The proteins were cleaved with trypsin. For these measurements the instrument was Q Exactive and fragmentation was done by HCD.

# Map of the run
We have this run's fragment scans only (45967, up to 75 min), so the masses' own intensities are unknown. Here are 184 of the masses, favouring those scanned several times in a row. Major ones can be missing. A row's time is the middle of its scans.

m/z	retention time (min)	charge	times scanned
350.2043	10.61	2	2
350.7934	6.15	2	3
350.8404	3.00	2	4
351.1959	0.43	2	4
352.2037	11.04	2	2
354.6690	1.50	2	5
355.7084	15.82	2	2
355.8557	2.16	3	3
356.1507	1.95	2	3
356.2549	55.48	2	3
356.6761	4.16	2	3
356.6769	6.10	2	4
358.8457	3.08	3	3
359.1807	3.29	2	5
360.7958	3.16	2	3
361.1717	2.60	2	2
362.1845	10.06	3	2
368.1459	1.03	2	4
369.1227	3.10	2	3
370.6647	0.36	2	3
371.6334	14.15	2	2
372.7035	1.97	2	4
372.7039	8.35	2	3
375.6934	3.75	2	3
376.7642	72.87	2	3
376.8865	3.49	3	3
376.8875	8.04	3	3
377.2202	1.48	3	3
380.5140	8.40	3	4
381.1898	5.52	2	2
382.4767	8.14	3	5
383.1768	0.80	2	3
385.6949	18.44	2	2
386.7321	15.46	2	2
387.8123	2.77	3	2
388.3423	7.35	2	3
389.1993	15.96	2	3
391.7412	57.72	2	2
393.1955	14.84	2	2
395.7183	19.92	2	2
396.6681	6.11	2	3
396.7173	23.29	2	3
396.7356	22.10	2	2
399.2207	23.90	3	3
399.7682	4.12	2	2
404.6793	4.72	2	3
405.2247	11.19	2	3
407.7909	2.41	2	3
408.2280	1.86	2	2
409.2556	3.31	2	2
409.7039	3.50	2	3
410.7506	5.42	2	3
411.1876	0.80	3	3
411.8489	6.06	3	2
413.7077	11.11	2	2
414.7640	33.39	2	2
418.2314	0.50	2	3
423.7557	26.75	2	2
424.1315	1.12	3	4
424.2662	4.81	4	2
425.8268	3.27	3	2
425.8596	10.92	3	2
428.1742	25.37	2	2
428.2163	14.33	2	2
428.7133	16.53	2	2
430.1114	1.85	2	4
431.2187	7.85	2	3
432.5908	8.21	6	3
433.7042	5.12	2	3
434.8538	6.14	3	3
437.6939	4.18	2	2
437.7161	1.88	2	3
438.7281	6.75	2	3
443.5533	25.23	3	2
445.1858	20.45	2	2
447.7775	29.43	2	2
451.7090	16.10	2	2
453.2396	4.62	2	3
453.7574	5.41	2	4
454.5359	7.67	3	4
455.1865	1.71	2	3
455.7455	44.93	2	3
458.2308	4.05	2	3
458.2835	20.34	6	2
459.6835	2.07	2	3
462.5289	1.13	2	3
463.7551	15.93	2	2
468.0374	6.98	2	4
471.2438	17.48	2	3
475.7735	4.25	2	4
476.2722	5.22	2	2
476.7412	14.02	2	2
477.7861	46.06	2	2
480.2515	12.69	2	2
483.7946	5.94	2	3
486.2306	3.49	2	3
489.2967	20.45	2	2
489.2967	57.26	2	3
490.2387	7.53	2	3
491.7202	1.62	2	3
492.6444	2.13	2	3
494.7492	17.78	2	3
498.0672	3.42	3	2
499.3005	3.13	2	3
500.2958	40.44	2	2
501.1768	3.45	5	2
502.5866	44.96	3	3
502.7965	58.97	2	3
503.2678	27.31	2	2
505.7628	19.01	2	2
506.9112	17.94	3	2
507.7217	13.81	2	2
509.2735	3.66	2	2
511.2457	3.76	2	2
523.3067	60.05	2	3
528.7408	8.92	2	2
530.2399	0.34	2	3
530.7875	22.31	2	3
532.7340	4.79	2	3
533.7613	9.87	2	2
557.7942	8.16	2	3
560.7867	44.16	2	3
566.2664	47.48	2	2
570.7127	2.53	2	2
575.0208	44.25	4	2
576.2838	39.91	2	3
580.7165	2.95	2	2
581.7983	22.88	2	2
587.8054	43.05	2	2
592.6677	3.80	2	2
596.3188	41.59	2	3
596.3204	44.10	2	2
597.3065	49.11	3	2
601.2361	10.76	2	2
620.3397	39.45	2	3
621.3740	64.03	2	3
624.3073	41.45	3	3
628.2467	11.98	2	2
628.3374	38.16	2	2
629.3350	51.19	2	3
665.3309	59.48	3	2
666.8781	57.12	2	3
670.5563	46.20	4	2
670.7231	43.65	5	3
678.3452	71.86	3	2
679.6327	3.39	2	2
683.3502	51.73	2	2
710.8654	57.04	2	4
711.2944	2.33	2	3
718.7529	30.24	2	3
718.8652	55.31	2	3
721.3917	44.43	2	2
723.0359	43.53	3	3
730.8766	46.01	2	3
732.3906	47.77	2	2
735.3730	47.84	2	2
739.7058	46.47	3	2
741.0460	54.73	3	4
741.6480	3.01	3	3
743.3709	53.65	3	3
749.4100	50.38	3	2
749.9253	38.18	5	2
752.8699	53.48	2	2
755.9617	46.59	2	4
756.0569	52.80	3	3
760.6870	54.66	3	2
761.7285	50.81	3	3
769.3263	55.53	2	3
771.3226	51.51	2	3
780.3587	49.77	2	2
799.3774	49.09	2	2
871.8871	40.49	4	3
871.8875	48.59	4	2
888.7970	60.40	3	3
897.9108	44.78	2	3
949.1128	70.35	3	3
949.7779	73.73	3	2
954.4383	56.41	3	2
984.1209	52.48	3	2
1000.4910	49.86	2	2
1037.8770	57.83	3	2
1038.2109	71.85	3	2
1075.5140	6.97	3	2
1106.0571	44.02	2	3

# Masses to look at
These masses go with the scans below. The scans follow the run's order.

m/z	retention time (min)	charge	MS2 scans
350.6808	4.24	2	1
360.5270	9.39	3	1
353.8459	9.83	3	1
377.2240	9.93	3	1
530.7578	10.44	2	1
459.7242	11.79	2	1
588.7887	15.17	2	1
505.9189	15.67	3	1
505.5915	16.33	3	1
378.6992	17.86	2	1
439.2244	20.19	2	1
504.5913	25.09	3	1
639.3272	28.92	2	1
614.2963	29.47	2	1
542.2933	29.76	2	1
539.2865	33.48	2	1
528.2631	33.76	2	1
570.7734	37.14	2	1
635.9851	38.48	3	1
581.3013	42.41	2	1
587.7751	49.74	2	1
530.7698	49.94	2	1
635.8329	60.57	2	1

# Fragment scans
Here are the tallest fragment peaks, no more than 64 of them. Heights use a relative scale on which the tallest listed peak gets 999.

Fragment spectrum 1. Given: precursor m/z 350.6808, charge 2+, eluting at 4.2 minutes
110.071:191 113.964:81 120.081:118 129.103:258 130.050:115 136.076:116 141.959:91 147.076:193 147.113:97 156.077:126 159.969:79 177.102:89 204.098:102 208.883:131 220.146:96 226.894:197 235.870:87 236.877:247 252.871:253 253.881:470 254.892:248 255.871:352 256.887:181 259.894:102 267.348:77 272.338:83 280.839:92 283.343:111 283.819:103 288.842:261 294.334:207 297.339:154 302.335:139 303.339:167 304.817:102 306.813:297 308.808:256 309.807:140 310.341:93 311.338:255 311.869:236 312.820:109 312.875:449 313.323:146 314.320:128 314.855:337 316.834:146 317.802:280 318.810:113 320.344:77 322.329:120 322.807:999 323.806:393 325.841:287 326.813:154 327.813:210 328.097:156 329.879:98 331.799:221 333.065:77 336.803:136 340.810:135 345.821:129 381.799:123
Explained peaks: no assignments
What it could be: unknown

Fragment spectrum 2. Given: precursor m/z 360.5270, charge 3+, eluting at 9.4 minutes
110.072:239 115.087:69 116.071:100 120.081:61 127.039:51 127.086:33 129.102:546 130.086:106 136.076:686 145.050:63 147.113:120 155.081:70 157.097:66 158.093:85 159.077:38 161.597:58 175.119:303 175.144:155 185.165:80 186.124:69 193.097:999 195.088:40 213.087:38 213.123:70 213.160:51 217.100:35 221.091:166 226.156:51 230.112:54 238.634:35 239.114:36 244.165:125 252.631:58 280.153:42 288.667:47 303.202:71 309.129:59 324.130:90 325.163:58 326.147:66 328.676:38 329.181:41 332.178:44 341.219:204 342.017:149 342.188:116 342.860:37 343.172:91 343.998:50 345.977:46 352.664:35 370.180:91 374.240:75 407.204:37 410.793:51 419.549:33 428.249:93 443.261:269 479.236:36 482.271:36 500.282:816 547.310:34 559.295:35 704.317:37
Explained peaks:
m/z 147.11: y1
m/z 244.17: y2
m/z 341.22: y3
m/z 428.25: y4
m/z 559.30: y5
m/z 280.15: y5²⁺
m/z 328.68: y6²⁺
m/z 370.18: b7²⁺
m/z 129.10: y1-H2O
m/z 130.09: y1-NH3
m/z 226.16: y2-H2O
m/z 213.12: b2-NH3
m/z 407.20: b4-NH3
m/z 252.63: b5-NH3²⁺
m/z 110.07: immonium H
What it could be:
1. KTHGPMSPPK, probability 0.99

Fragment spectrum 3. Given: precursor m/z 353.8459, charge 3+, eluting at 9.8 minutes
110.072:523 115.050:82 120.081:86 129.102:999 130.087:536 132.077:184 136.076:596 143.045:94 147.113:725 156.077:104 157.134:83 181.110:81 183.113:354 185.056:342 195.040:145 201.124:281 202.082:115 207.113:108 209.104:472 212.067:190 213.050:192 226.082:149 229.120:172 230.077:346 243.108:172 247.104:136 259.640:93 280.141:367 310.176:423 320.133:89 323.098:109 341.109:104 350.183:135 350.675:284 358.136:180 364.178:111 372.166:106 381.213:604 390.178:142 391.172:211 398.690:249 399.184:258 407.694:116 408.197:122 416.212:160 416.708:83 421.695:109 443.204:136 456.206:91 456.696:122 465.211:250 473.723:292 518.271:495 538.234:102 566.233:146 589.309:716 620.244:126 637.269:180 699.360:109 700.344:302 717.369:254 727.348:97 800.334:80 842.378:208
Explained peaks:
m/z 147.11: y1
m/z 310.18: y2
m/z 381.21: y3
m/z 518.27: y4
m/z 259.64: y4²⁺
m/z 589.31: y5
m/z 717.37: y6
m/z 416.21: y7²⁺
m/z 473.72: y8²⁺
m/z 229.12: b2
m/z 129.10: y1-H2O
m/z 130.09: y1-NH3
m/z 700.34: y6-NH3
m/z 350.68: y6-NH3²⁺
m/z 407.69: y7-NH3²⁺
m/z 465.21: y8-NH3²⁺
m/z 201.12: a2
m/z 181.11: AH-CO internal
m/z 202.08: DN-CO internal
m/z 209.10: AH internal
m/z 230.08: DN internal
m/z 243.11: NQ internal
m/z 280.14: AHA internal
m/z 358.14: DNQ internal
m/z 372.17: HAY internal
m/z 408.20: QAHA internal
m/z 443.20: AHAY internal
m/z 110.07: immonium H
m/z 136.08: immonium Y
What it could be:
1. LDNQAHAYK, probability 0.99

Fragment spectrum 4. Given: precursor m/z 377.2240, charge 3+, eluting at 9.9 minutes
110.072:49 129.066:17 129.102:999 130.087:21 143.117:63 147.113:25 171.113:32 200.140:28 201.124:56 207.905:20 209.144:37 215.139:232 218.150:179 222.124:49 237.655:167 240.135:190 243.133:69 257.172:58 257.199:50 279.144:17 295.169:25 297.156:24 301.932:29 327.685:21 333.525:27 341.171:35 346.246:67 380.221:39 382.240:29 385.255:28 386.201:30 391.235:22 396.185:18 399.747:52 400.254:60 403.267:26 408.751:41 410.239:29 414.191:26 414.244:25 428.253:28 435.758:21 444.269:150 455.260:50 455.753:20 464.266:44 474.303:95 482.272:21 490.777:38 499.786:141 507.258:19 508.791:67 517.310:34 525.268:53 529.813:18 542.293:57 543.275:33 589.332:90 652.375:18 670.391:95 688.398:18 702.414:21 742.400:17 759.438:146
Explained peaks:
m/z 147.11: y1
m/z 403.27: y3
m/z 759.44: y6
m/z 380.22: y6²⁺
m/z 444.27: y7²⁺
m/z 508.79: y8²⁺
m/z 243.13: b2
m/z 428.25: b7²⁺
m/z 129.10: y1-H2O
m/z 130.09: y1-NH3
m/z 385.26: y3-H2O
m/z 435.76: y7-NH3²⁺
m/z 499.79: y8-H2O²⁺
m/z 215.14: a2
What it could be:
1. LQ(deam)KDLQKQK, probability 0.99

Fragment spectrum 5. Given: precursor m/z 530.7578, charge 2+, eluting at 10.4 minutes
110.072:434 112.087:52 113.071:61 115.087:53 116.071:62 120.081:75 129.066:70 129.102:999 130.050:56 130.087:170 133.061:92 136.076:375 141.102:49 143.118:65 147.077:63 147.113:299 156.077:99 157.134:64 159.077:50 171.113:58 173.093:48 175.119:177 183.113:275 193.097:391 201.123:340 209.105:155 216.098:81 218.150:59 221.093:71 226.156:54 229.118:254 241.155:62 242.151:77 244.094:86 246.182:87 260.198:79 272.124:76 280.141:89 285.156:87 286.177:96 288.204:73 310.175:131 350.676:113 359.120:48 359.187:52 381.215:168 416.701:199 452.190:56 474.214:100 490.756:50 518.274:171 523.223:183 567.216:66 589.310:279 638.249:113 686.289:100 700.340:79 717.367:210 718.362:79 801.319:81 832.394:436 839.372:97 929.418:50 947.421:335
Relative to scan 3, this peptide measures about 0.99 Da heavier. The peaks in common include scan 3's b2, y1, y2, y3, y4, y5 and y6. Shifted by that mass, divided by the ion's charge: that scan's y7²⁺ to 416.70, y8²⁺ to 474.21.
Explained peaks:
m/z 147.11: y1
m/z 310.18: y2
m/z 381.22: y3
m/z 518.27: y4
m/z 589.31: y5
m/z 717.37: y6
m/z 359.19: y6²⁺
m/z 832.39: y7
m/z 416.70: y7²⁺
m/z 947.42: y8
m/z 474.21: y8²⁺
m/z 229.12: b2
m/z 129.10: y1-H2O
m/z 130.09: y1-NH3
m/z 700.34: y6-NH3
m/z 350.68: y6-NH3²⁺
m/z 929.42: y8-H2O
m/z 201.12: a2
m/z 209.11: AH internal
m/z 216.10: N(deam)Q-CO internal
m/z 244.09: N(deam)Q internal
m/z 280.14: AHA internal
m/z 359.12: DN(deam)Q internal
m/z 452.19: N(deam)QAH internal
m/z 110.07: immonium H
m/z 136.08: immonium Y
What it could be:
1. LDN(deam)QAHAYK, probability 0.99

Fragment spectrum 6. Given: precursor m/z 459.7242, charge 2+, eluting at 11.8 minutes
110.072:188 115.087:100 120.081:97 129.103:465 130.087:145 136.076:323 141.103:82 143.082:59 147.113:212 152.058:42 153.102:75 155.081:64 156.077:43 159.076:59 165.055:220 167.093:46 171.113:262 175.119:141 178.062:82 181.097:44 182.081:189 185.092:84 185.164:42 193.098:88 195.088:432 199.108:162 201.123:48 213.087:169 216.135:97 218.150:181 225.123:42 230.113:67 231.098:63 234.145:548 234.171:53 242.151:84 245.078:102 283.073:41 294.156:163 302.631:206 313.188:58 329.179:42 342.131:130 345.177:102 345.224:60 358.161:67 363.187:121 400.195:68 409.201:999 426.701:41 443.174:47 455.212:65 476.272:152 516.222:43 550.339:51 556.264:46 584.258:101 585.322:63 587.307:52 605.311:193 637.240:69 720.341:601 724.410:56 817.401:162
Explained peaks:
m/z 147.11: y1
m/z 234.15: y2
m/z 363.19: y3
m/z 476.27: y4
m/z 605.31: y5
m/z 720.34: y6
m/z 817.40: y7
m/z 409.20: y7²⁺
m/z 199.11: b2
m/z 443.17: b4
m/z 556.26: b5
m/z 129.10: y1-H2O
m/z 130.09: y1-NH3
m/z 216.14: y2-H2O
m/z 345.18: y3-H2O
m/z 587.31: y5-H2O
m/z 294.16: y5-H2O²⁺
m/z 400.20: y7-H2O²⁺
m/z 181.10: b2-H2O
m/z 171.11: a2
m/z 185.09: PD-CO internal
m/z 213.09: PD internal
m/z 245.08: DE internal
m/z 342.13: PDE internal
m/z 358.16: DEL internal
m/z 455.21: PDEL internal
m/z 584.26: PDELE internal
What it could be:
1. TPDELESK, probability 0.99

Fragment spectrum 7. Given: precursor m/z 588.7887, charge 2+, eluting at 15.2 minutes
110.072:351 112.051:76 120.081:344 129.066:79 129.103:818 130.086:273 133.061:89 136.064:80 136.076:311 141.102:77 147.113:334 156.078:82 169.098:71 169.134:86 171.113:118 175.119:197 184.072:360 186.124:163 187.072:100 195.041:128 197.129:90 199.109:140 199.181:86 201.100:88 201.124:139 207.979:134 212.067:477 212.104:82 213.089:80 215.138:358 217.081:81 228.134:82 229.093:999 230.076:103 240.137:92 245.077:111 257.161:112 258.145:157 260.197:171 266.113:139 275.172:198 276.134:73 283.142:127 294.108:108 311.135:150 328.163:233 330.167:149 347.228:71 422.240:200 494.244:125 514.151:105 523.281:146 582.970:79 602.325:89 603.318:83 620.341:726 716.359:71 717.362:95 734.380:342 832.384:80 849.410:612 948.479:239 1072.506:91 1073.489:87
Explained peaks:
m/z 147.11: y1
m/z 275.17: y2
m/z 422.24: y3
m/z 620.34: y5
m/z 734.38: y6
m/z 849.41: y7
m/z 948.48: y8
m/z 229.09: b2
m/z 328.16: b3
m/z 129.10: y1-H2O
m/z 130.09: y1-NH3
m/z 257.16: y2-H2O
m/z 258.15: y2-NH3
m/z 602.33: y5-H2O
m/z 603.32: y5-NH3
m/z 717.36: y6-NH3
m/z 832.38: y7-NH3
m/z 212.07: b2-NH3
m/z 311.14: b3-NH3
m/z 201.10: a2
m/z 171.11: PT-CO internal
m/z 199.11: PT internal
m/z 212.10: NP internal
m/z 230.08: DN internal
m/z 276.13: FQ internal
m/z 120.08: immonium F
What it could be:
1. NNVDNPTFQK, probability 0.99

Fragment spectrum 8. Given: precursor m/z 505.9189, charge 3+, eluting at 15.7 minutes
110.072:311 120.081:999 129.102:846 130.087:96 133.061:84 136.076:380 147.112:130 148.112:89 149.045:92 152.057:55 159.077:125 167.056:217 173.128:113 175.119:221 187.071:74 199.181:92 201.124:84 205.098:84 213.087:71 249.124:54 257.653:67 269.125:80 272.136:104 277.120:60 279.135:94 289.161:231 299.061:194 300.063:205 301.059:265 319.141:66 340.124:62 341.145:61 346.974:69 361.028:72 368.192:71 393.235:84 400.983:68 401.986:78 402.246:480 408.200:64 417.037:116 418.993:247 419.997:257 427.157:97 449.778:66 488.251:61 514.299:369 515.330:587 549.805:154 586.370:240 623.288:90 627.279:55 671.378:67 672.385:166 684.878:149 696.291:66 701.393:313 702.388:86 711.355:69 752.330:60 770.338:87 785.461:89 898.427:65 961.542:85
Explained peaks:
m/z 175.12: y1
m/z 289.16: y2
m/z 402.25: y3
m/z 515.33: y4
m/z 586.37: y5
m/z 701.39: y6
m/z 201.12: b2
m/z 627.28: b6
m/z 272.14: y2-NH3
m/z 696.29: b7-H2O
m/z 173.13: a2
m/z 340.12: SHD internal
m/z 427.16: SSHD internal
m/z 110.07: immonium H
What it could be:
1. ISSHDSSTN(deam)ALINR, probability 0.99

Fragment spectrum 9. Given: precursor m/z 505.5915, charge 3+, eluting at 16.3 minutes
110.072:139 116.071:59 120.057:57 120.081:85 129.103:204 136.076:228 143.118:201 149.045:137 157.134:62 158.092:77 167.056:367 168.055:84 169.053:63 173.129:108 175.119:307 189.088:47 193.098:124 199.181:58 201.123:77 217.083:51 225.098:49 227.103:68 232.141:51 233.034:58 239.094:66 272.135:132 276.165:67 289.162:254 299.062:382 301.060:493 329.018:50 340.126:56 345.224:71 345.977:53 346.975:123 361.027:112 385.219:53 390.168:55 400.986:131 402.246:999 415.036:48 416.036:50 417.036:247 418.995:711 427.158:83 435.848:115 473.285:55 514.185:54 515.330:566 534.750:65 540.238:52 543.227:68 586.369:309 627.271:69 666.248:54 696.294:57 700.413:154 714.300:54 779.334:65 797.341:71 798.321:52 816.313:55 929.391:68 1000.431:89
Compared with scan 8, this peptide measures about 0.98 Da lighter. Recurring here: that scan's b2, b6, y1, y2, y3, y4 and y5. Moved by the same mass: that scan's y6 to 700.41.
Explained peaks:
m/z 175.12: y1
m/z 289.16: y2
m/z 402.25: y3
m/z 515.33: y4
m/z 586.37: y5
m/z 700.41: y6
m/z 201.12: b2
m/z 540.24: b5
m/z 627.27: b6
m/z 714.30: b7
m/z 929.39: b9
m/z 1000.43: b10
m/z 158.09: y1-NH3
m/z 272.14: y2-NH3
m/z 385.22: y3-NH3
m/z 696.29: b7-H2O
m/z 797.34: b8-H2O
m/z 173.13: a2
m/z 189.09: ST internal
m/z 225.10: SH internal
m/z 340.13: SHD internal
m/z 427.16: SSHD internal
m/z 110.07: immonium H
What it could be:
1. ISSHDSSTNALINR, probability 0.99

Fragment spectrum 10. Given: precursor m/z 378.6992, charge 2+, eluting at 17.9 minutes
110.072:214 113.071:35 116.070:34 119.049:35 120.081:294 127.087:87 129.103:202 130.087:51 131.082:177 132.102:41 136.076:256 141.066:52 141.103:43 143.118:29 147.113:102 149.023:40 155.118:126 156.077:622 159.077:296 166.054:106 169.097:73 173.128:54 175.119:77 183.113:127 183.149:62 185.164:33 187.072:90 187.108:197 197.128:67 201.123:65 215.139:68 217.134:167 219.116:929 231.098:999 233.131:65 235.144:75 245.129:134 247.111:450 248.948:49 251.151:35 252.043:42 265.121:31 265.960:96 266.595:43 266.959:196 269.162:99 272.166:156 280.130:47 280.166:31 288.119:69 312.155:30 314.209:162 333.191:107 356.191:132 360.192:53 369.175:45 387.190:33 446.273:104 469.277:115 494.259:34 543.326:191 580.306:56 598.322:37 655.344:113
Explained peaks:
m/z 156.08: y1
m/z 269.16: y2
m/z 356.19: y3
m/z 469.28: y4
m/z 235.14: y4²⁺
m/z 598.32: y5
m/z 655.34: y6
m/z 159.08: b2
m/z 288.12: b3
m/z 251.15: y2-H2O
m/z 580.31: y5-H2O
m/z 141.07: b2-H2O
m/z 131.08: a2
m/z 314.21: LSI internal
m/z 387.19: GELS internal
m/z 110.07: immonium H
What it could be:
1. TGELSIH, probability 0.99

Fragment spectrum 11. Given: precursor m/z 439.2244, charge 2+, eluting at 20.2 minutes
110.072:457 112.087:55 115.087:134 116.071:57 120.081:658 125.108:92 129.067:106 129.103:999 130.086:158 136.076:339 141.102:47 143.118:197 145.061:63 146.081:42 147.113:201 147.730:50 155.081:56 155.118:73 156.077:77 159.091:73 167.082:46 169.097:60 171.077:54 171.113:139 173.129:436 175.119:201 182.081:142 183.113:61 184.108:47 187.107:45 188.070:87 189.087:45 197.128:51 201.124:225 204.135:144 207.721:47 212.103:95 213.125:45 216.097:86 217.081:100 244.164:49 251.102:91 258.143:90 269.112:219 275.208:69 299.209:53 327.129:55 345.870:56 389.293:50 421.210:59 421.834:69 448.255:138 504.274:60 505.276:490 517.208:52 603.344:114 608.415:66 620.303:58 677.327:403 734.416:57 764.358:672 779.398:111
Explained peaks:
m/z 147.11: y1
m/z 204.14: y2
m/z 448.26: y4
m/z 505.28: y5
m/z 620.30: y6
m/z 677.33: y7
m/z 764.36: y8
m/z 201.12: b2
m/z 258.14: b3
m/z 129.10: y1-H2O
m/z 130.09: y1-NH3
m/z 187.11: y2-NH3
m/z 183.11: b2-H2O
m/z 173.13: a2
m/z 145.06: SG internal
m/z 155.08: GP internal
m/z 327.13: GDGP internal
m/z 120.08: immonium F
What it could be:
1. LSGDGPFGK, probability 0.99

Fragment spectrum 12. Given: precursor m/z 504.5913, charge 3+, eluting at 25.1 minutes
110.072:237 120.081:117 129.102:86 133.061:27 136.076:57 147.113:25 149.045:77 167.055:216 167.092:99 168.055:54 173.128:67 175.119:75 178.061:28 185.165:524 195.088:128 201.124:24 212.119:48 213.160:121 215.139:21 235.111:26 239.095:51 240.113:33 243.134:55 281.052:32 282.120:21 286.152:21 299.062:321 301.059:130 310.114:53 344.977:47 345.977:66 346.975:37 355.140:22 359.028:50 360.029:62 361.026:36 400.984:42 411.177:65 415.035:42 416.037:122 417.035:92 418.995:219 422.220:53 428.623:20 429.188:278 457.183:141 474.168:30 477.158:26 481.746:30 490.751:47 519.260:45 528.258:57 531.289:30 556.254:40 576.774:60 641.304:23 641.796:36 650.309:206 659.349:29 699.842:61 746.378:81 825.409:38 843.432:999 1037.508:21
Explained peaks:
m/z 175.12: y1
m/z 531.29: y4
m/z 659.35: y5
m/z 746.38: y6
m/z 843.43: y7
m/z 422.22: y7²⁺
m/z 490.75: y8²⁺
m/z 1037.51: y9
m/z 519.26: y9²⁺
m/z 576.77: y10²⁺
m/z 650.31: y11²⁺
m/z 699.84: y12²⁺
m/z 213.16: b2
m/z 286.15: y2-H2O
m/z 481.75: y8-H2O²⁺
m/z 641.30: y11-H2O²⁺
m/z 641.80: y11-NH3²⁺
m/z 185.17: a2
m/z 167.09: GH-CO internal
m/z 195.09: GH internal
m/z 310.11: DGH internal
m/z 457.18: FDGH internal
m/z 110.07: immonium H
m/z 120.08: immonium F
What it could be:
1. IVFDGHPSQLNER, probability 0.99

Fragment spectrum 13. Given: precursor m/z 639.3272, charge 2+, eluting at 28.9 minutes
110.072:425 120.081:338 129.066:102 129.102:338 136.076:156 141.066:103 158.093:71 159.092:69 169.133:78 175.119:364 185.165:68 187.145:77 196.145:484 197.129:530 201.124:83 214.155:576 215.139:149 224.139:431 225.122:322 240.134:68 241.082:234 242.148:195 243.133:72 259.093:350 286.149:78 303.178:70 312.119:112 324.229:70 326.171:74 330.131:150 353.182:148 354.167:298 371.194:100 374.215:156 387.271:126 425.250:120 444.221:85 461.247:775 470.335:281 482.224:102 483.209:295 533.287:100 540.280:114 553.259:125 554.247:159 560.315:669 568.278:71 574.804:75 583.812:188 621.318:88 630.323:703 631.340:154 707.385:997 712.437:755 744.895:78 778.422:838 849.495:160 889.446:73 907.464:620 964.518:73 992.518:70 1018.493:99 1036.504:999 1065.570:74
Explained peaks:
m/z 175.12: y1
m/z 303.18: y2
m/z 374.22: y3
m/z 461.25: y4
m/z 560.32: y5
m/z 707.39: y6
m/z 778.42: y7
m/z 907.46: y8
m/z 1036.50: y9
m/z 242.15: b2
m/z 371.19: b3
m/z 158.09: y1-NH3
m/z 286.15: y2-NH3
m/z 444.22: y4-NH3
m/z 889.45: y8-H2O
m/z 1018.49: y9-H2O
m/z 224.14: b2-H2O
m/z 225.12: b2-NH3
m/z 353.18: b3-H2O
m/z 354.17: b3-NH3
m/z 482.22: b4-H2O
m/z 483.21: b4-NH3
m/z 553.26: b5-H2O
m/z 554.25: b5-NH3
m/z 214.16: a2
m/z 630.32: precursor-H2O²⁺
m/z 215.14: LE-CO internal
m/z 241.08: EE-H2O internal
m/z 243.13: LE internal
m/z 259.09: EE internal
m/z 312.12: EEA-H2O internal
m/z 330.13: EEA internal
m/z 120.08: immonium F
What it could be:
1. QLEEAFVSAQR, probability 0.99

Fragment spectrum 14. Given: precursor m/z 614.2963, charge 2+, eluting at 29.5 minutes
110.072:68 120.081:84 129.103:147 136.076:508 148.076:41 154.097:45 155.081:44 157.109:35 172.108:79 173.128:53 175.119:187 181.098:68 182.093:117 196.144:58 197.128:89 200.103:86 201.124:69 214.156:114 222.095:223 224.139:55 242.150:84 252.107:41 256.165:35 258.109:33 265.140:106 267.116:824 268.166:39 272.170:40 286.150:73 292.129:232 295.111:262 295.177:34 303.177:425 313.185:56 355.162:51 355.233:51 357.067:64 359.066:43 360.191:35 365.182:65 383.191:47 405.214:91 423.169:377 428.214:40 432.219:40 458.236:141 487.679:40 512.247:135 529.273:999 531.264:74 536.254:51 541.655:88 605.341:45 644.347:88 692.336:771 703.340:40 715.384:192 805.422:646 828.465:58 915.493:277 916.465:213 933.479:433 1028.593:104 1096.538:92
Explained peaks:
m/z 175.12: y1
m/z 303.18: y2
m/z 432.22: y3
m/z 529.27: y4
m/z 265.14: y4²⁺
m/z 692.34: y5
m/z 805.42: y6
m/z 933.48: y7
m/z 1096.54: y8
m/z 295.11: b2
m/z 423.17: b3
m/z 536.25: b4
m/z 157.11: y1-H2O
m/z 286.15: y2-NH3
m/z 512.25: y4-NH3
m/z 458.24: y7-H2O²⁺
m/z 267.12: a2
m/z 214.16: QL-CO internal
m/z 242.15: QL internal
m/z 258.11: EQ internal
m/z 292.13: YQ internal
m/z 355.16: PEQ internal
m/z 405.21: YQL internal
m/z 136.08: immonium Y
What it could be:
1. MYQLYPEQR, probability 0.99

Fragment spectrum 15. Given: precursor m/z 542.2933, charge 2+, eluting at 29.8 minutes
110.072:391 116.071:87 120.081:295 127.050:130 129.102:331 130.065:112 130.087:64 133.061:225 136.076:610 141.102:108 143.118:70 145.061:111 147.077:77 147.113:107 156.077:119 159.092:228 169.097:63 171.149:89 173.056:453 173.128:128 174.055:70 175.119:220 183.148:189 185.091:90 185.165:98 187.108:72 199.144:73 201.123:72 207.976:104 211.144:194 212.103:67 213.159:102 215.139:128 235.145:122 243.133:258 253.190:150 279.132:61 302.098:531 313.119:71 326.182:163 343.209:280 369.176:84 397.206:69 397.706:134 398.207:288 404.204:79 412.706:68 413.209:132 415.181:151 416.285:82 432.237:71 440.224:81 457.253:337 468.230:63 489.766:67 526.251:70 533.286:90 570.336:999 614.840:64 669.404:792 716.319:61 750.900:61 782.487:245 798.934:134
Explained peaks:
m/z 175.12: y1
m/z 343.21: y3
m/z 457.25: y4
m/z 570.34: y5
m/z 669.40: y6
m/z 782.49: y7
m/z 173.06: b2
m/z 302.10: b3
m/z 415.18: b4
m/z 326.18: y3-NH3
m/z 440.22: y4-NH3
m/z 145.06: a2
m/z 533.29: precursor-H2O²⁺
What it could be:
1. GDELVLNPAR, probability 0.99

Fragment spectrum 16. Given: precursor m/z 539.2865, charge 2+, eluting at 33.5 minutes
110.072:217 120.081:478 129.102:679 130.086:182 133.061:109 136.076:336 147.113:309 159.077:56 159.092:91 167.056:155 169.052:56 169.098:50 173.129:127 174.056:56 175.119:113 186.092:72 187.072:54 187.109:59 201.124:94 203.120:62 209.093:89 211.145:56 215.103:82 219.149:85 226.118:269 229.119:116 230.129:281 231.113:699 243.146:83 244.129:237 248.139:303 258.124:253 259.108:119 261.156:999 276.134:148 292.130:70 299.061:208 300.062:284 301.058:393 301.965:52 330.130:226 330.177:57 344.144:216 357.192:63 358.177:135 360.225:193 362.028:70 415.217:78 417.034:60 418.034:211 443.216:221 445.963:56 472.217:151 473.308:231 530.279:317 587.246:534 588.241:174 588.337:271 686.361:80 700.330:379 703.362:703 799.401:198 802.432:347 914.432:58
Explained peaks:
m/z 147.11: y1
m/z 261.16: y2
m/z 360.23: y3
m/z 473.31: y4
m/z 588.34: y5
m/z 703.36: y6
m/z 802.43: y7
m/z 276.13: b2
m/z 129.10: y1-H2O
m/z 130.09: y1-NH3
m/z 243.15: y2-H2O
m/z 244.13: y2-NH3
m/z 258.12: b2-H2O
m/z 259.11: b2-NH3
m/z 357.19: b3-H2O
m/z 358.18: b3-NH3
m/z 472.22: b4-H2O
m/z 587.25: b5-H2O
m/z 700.33: b6-H2O
m/z 799.40: b7-H2O
m/z 914.43: b8-NH3
m/z 248.14: a2
m/z 530.28: precursor-H2O²⁺
m/z 187.11: VD-CO internal
m/z 201.12: DL-CO internal
m/z 215.10: VD internal
m/z 229.12: DL internal
m/z 330.13: VDD internal
m/z 344.14: DDL internal
m/z 443.22: VDDL internal
m/z 120.08: immonium F
What it could be:
1. QFVDDLVNK, probability 0.99

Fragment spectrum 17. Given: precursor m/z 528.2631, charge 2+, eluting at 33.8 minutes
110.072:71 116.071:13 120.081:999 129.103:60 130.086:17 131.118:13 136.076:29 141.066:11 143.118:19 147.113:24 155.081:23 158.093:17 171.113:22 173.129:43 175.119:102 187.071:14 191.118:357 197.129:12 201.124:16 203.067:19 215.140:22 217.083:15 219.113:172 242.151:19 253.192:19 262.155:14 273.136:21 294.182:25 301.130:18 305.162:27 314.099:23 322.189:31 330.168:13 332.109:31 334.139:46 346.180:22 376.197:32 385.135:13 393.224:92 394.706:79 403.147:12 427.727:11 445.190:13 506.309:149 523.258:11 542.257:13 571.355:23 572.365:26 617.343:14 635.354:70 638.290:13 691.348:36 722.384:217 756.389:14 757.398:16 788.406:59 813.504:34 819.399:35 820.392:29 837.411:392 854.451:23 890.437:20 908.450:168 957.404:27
Explained peaks:
m/z 175.12: y1
m/z 322.19: y2
m/z 393.22: y3
m/z 506.31: y4
m/z 635.35: y5
m/z 722.38: y6
m/z 837.41: y7
m/z 908.45: y8
m/z 219.11: b2
m/z 334.14: b3
m/z 158.09: y1-NH3
m/z 305.16: y2-NH3
m/z 376.20: y3-NH3
m/z 617.34: y5-H2O
m/z 819.40: y7-H2O
m/z 820.39: y7-NH3
m/z 890.44: y8-H2O
m/z 191.12: a2
m/z 187.07: AD internal
m/z 203.07: DS internal
m/z 217.08: SE internal
m/z 314.10: DSE-H2O internal
m/z 330.17: SEI internal
m/z 332.11: DSE internal
m/z 403.15: ADSE internal
m/z 445.19: DSEI internal
m/z 120.08: immonium F
What it could be:
1. FADSEIAFR, probability 0.99

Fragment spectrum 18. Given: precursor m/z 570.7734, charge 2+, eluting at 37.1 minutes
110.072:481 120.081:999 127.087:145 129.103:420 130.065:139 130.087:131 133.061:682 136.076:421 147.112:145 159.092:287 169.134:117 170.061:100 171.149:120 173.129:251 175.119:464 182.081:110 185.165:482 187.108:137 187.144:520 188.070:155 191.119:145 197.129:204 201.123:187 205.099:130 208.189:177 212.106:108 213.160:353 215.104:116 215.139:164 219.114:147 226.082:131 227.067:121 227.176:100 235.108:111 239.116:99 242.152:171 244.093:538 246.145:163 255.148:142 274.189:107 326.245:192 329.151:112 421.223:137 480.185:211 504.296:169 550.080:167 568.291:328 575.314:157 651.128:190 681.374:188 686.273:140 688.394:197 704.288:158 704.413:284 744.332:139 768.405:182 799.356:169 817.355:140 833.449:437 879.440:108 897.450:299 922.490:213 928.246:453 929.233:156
Explained peaks:
m/z 175.12: y1
m/z 274.19: y2
m/z 421.22: y3
m/z 568.29: y4
m/z 681.37: y5
m/z 768.41: y6
m/z 897.45: y7
m/z 244.09: b2
m/z 504.30: y4-CH4SO
m/z 704.41: y6-CH4SO
m/z 833.45: y7-CH4SO
m/z 879.44: y7-H2O
m/z 226.08: b2-H2O
m/z 227.07: b2-NH3
m/z 120.08: immonium F
What it could be:
1. DQESLFM(ox)VR, probability 0.99

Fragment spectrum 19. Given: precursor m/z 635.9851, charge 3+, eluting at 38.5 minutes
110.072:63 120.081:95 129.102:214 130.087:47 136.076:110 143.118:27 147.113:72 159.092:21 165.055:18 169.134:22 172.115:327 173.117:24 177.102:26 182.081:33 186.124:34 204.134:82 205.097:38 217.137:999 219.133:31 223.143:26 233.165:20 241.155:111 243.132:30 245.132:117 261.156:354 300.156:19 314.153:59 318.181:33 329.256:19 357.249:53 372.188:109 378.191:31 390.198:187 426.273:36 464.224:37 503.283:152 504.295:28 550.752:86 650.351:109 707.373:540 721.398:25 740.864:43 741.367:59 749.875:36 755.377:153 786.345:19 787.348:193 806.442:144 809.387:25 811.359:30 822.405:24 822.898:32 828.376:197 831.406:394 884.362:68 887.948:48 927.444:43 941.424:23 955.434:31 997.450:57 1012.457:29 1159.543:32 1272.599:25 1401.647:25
Explained peaks: no assignments
What it could be: unknown

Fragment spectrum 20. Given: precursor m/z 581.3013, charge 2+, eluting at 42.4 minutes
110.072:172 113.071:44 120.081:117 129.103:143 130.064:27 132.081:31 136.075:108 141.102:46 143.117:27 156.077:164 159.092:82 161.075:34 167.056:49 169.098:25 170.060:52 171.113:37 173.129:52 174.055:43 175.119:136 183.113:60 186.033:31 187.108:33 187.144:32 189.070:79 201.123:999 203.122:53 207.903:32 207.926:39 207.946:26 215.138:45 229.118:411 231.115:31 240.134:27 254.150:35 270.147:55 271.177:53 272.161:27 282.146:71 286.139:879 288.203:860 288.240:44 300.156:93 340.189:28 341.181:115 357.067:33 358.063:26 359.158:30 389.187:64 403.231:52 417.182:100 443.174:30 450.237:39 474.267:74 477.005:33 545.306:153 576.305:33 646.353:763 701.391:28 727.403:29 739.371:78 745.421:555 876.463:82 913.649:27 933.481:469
Explained peaks:
m/z 175.12: y1
m/z 288.20: y2
m/z 403.23: y3
m/z 474.27: y4
m/z 545.31: y5
m/z 646.35: y6
m/z 745.42: y7
m/z 876.46: y8
m/z 933.48: y9
m/z 229.12: b2
m/z 286.14: b3
m/z 417.18: b4
m/z 271.18: y2-NH3
m/z 727.40: y7-H2O
m/z 201.12: a2
m/z 389.19: a4
m/z 143.12: LG-CO internal
m/z 161.08: GM-CO internal
m/z 171.11: LG internal
m/z 189.07: GM internal
m/z 203.12: MV-CO internal
m/z 231.12: MV internal
m/z 254.15: VTA-H2O internal
m/z 272.16: VTA internal
m/z 300.16: ADL internal
m/z 359.16: TAAD internal
What it could be:
1. DLGMVTAADLR, probability 0.99

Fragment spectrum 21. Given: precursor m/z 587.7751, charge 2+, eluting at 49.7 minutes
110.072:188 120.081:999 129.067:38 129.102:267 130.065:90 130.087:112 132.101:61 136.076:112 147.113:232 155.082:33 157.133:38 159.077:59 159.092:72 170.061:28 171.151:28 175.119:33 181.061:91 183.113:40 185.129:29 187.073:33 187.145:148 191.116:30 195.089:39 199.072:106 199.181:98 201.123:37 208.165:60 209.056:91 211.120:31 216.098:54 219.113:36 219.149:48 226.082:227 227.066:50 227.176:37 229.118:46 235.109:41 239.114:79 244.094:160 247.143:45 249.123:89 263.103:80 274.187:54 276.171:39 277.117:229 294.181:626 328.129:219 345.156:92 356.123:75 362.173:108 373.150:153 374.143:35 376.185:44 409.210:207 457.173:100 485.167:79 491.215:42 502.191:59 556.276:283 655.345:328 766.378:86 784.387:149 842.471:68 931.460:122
Explained peaks:
m/z 147.11: y1
m/z 294.18: y2
m/z 409.21: y3
m/z 556.28: y4
m/z 655.35: y5
m/z 784.39: y6
m/z 931.46: y7
m/z 244.09: b2
m/z 129.10: y1-H2O
m/z 130.09: y1-NH3
m/z 276.17: y2-H2O
m/z 766.38: y6-H2O
m/z 226.08: b2-H2O
m/z 227.07: b2-NH3
m/z 373.15: b3-H2O
m/z 502.19: b4-H2O
m/z 216.10: a2
m/z 201.12: EV-CO internal
m/z 219.15: VF-CO internal
m/z 229.12: EV internal
m/z 235.11: FD-CO internal
m/z 247.14: VF internal
m/z 249.12: FE-CO internal
m/z 263.10: FD internal
m/z 277.12: FE internal
m/z 362.17: VFD internal
m/z 376.19: FEV internal
m/z 491.22: EVFD internal
m/z 120.08: immonium F
What it could be:
1. ENFEVFDFK, probability 0.99

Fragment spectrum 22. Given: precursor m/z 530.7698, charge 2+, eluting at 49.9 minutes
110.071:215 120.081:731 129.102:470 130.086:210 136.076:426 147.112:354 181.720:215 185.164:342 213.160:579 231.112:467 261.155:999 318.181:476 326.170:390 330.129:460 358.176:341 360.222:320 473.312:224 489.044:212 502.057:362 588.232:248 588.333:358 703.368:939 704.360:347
Against scan 16, this peptide measures about 17.03 Da lighter. Recurring here: that scan's y1, y2, y3, y4, y5 and y6.
Explained peaks:
m/z 147.11: y1
m/z 261.16: y2
m/z 360.22: y3
m/z 473.31: y4
m/z 588.33: y5
m/z 703.37: y6
m/z 358.18: b3
m/z 588.23: b5
m/z 129.10: y1-H2O
m/z 130.09: y1-NH3
m/z 231.11: a2
m/z 185.16: LV-CO internal
m/z 213.16: LV internal
m/z 330.13: VDD internal
m/z 120.08: immonium F
What it could be:
1. (pyro)-QFVDDLVNK, probability 0.99

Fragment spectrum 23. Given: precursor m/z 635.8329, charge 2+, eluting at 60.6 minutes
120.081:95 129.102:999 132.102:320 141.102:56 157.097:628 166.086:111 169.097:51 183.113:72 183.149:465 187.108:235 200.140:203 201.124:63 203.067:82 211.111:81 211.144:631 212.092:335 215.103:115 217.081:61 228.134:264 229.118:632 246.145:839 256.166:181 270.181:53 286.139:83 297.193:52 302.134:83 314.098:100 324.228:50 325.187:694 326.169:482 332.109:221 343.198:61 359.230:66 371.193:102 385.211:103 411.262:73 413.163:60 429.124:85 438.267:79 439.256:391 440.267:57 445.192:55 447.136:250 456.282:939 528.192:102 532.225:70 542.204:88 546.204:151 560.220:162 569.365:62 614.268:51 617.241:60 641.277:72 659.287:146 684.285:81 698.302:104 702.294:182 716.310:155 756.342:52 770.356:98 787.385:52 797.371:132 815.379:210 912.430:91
Explained peaks:
m/z 132.10: y1
m/z 246.15: y2
m/z 359.23: y3
m/z 456.28: y4
m/z 569.37: y5
m/z 157.10: b2
m/z 256.17: b3
m/z 371.19: b4
m/z 702.29: b7
m/z 815.38: b8
m/z 912.43: b9
m/z 228.13: y2-H2O
m/z 229.12: y2-NH3
m/z 439.26: y4-NH3
m/z 684.29: b7-H2O
m/z 797.37: b8-H2O
m/z 129.10: a2
m/z 343.20: a4
m/z 787.39: a8
m/z 183.15: LP-CO internal
m/z 187.11: VD-CO internal
m/z 203.07: DS internal
m/z 211.14: LP internal
m/z 215.10: VD internal
m/z 217.08: SE internal
m/z 302.13: VDS internal
m/z 314.10: DSE-H2O internal
m/z 324.23: LPL internal
m/z 325.19: PLN internal
m/z 326.17: DLP internal
m/z 332.11: DSE internal
m/z 445.19: SEDL internal
m/z 447.14: DSED internal
What it could be:
1. GVVDSEDLPLNL, probability 0.99

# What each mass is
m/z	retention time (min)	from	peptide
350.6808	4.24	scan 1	unknown
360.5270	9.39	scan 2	KTHGPMSPPK
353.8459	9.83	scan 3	LDNQAHAYK
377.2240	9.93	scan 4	LQ(deam)KDLQKQK
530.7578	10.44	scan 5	LDN(deam)QAHAYK
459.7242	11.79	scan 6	TPDELESK
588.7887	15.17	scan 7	NNVDNPTFQK
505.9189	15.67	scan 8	ISSHDSSTN(deam)ALINR
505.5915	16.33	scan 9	ISSHDSSTNALINR
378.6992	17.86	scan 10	TGELSIH
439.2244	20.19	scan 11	LSGDGPFGK
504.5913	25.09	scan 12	IVFDGHPSQLNER
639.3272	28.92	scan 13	QLEEAFVSAQR
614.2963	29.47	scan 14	MYQLYPEQR
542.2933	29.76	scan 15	GDELVLNPAR
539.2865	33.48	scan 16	QFVDDLVNK
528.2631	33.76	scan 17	FADSEIAFR
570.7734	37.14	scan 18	DQESLFM(ox)VR
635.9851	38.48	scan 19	unknown
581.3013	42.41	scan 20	DLGMVTAADLR
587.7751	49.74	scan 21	ENFEVFDFK
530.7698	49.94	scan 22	(pyro)-QFVDDLVNK
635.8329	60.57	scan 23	GVVDSEDLPLNL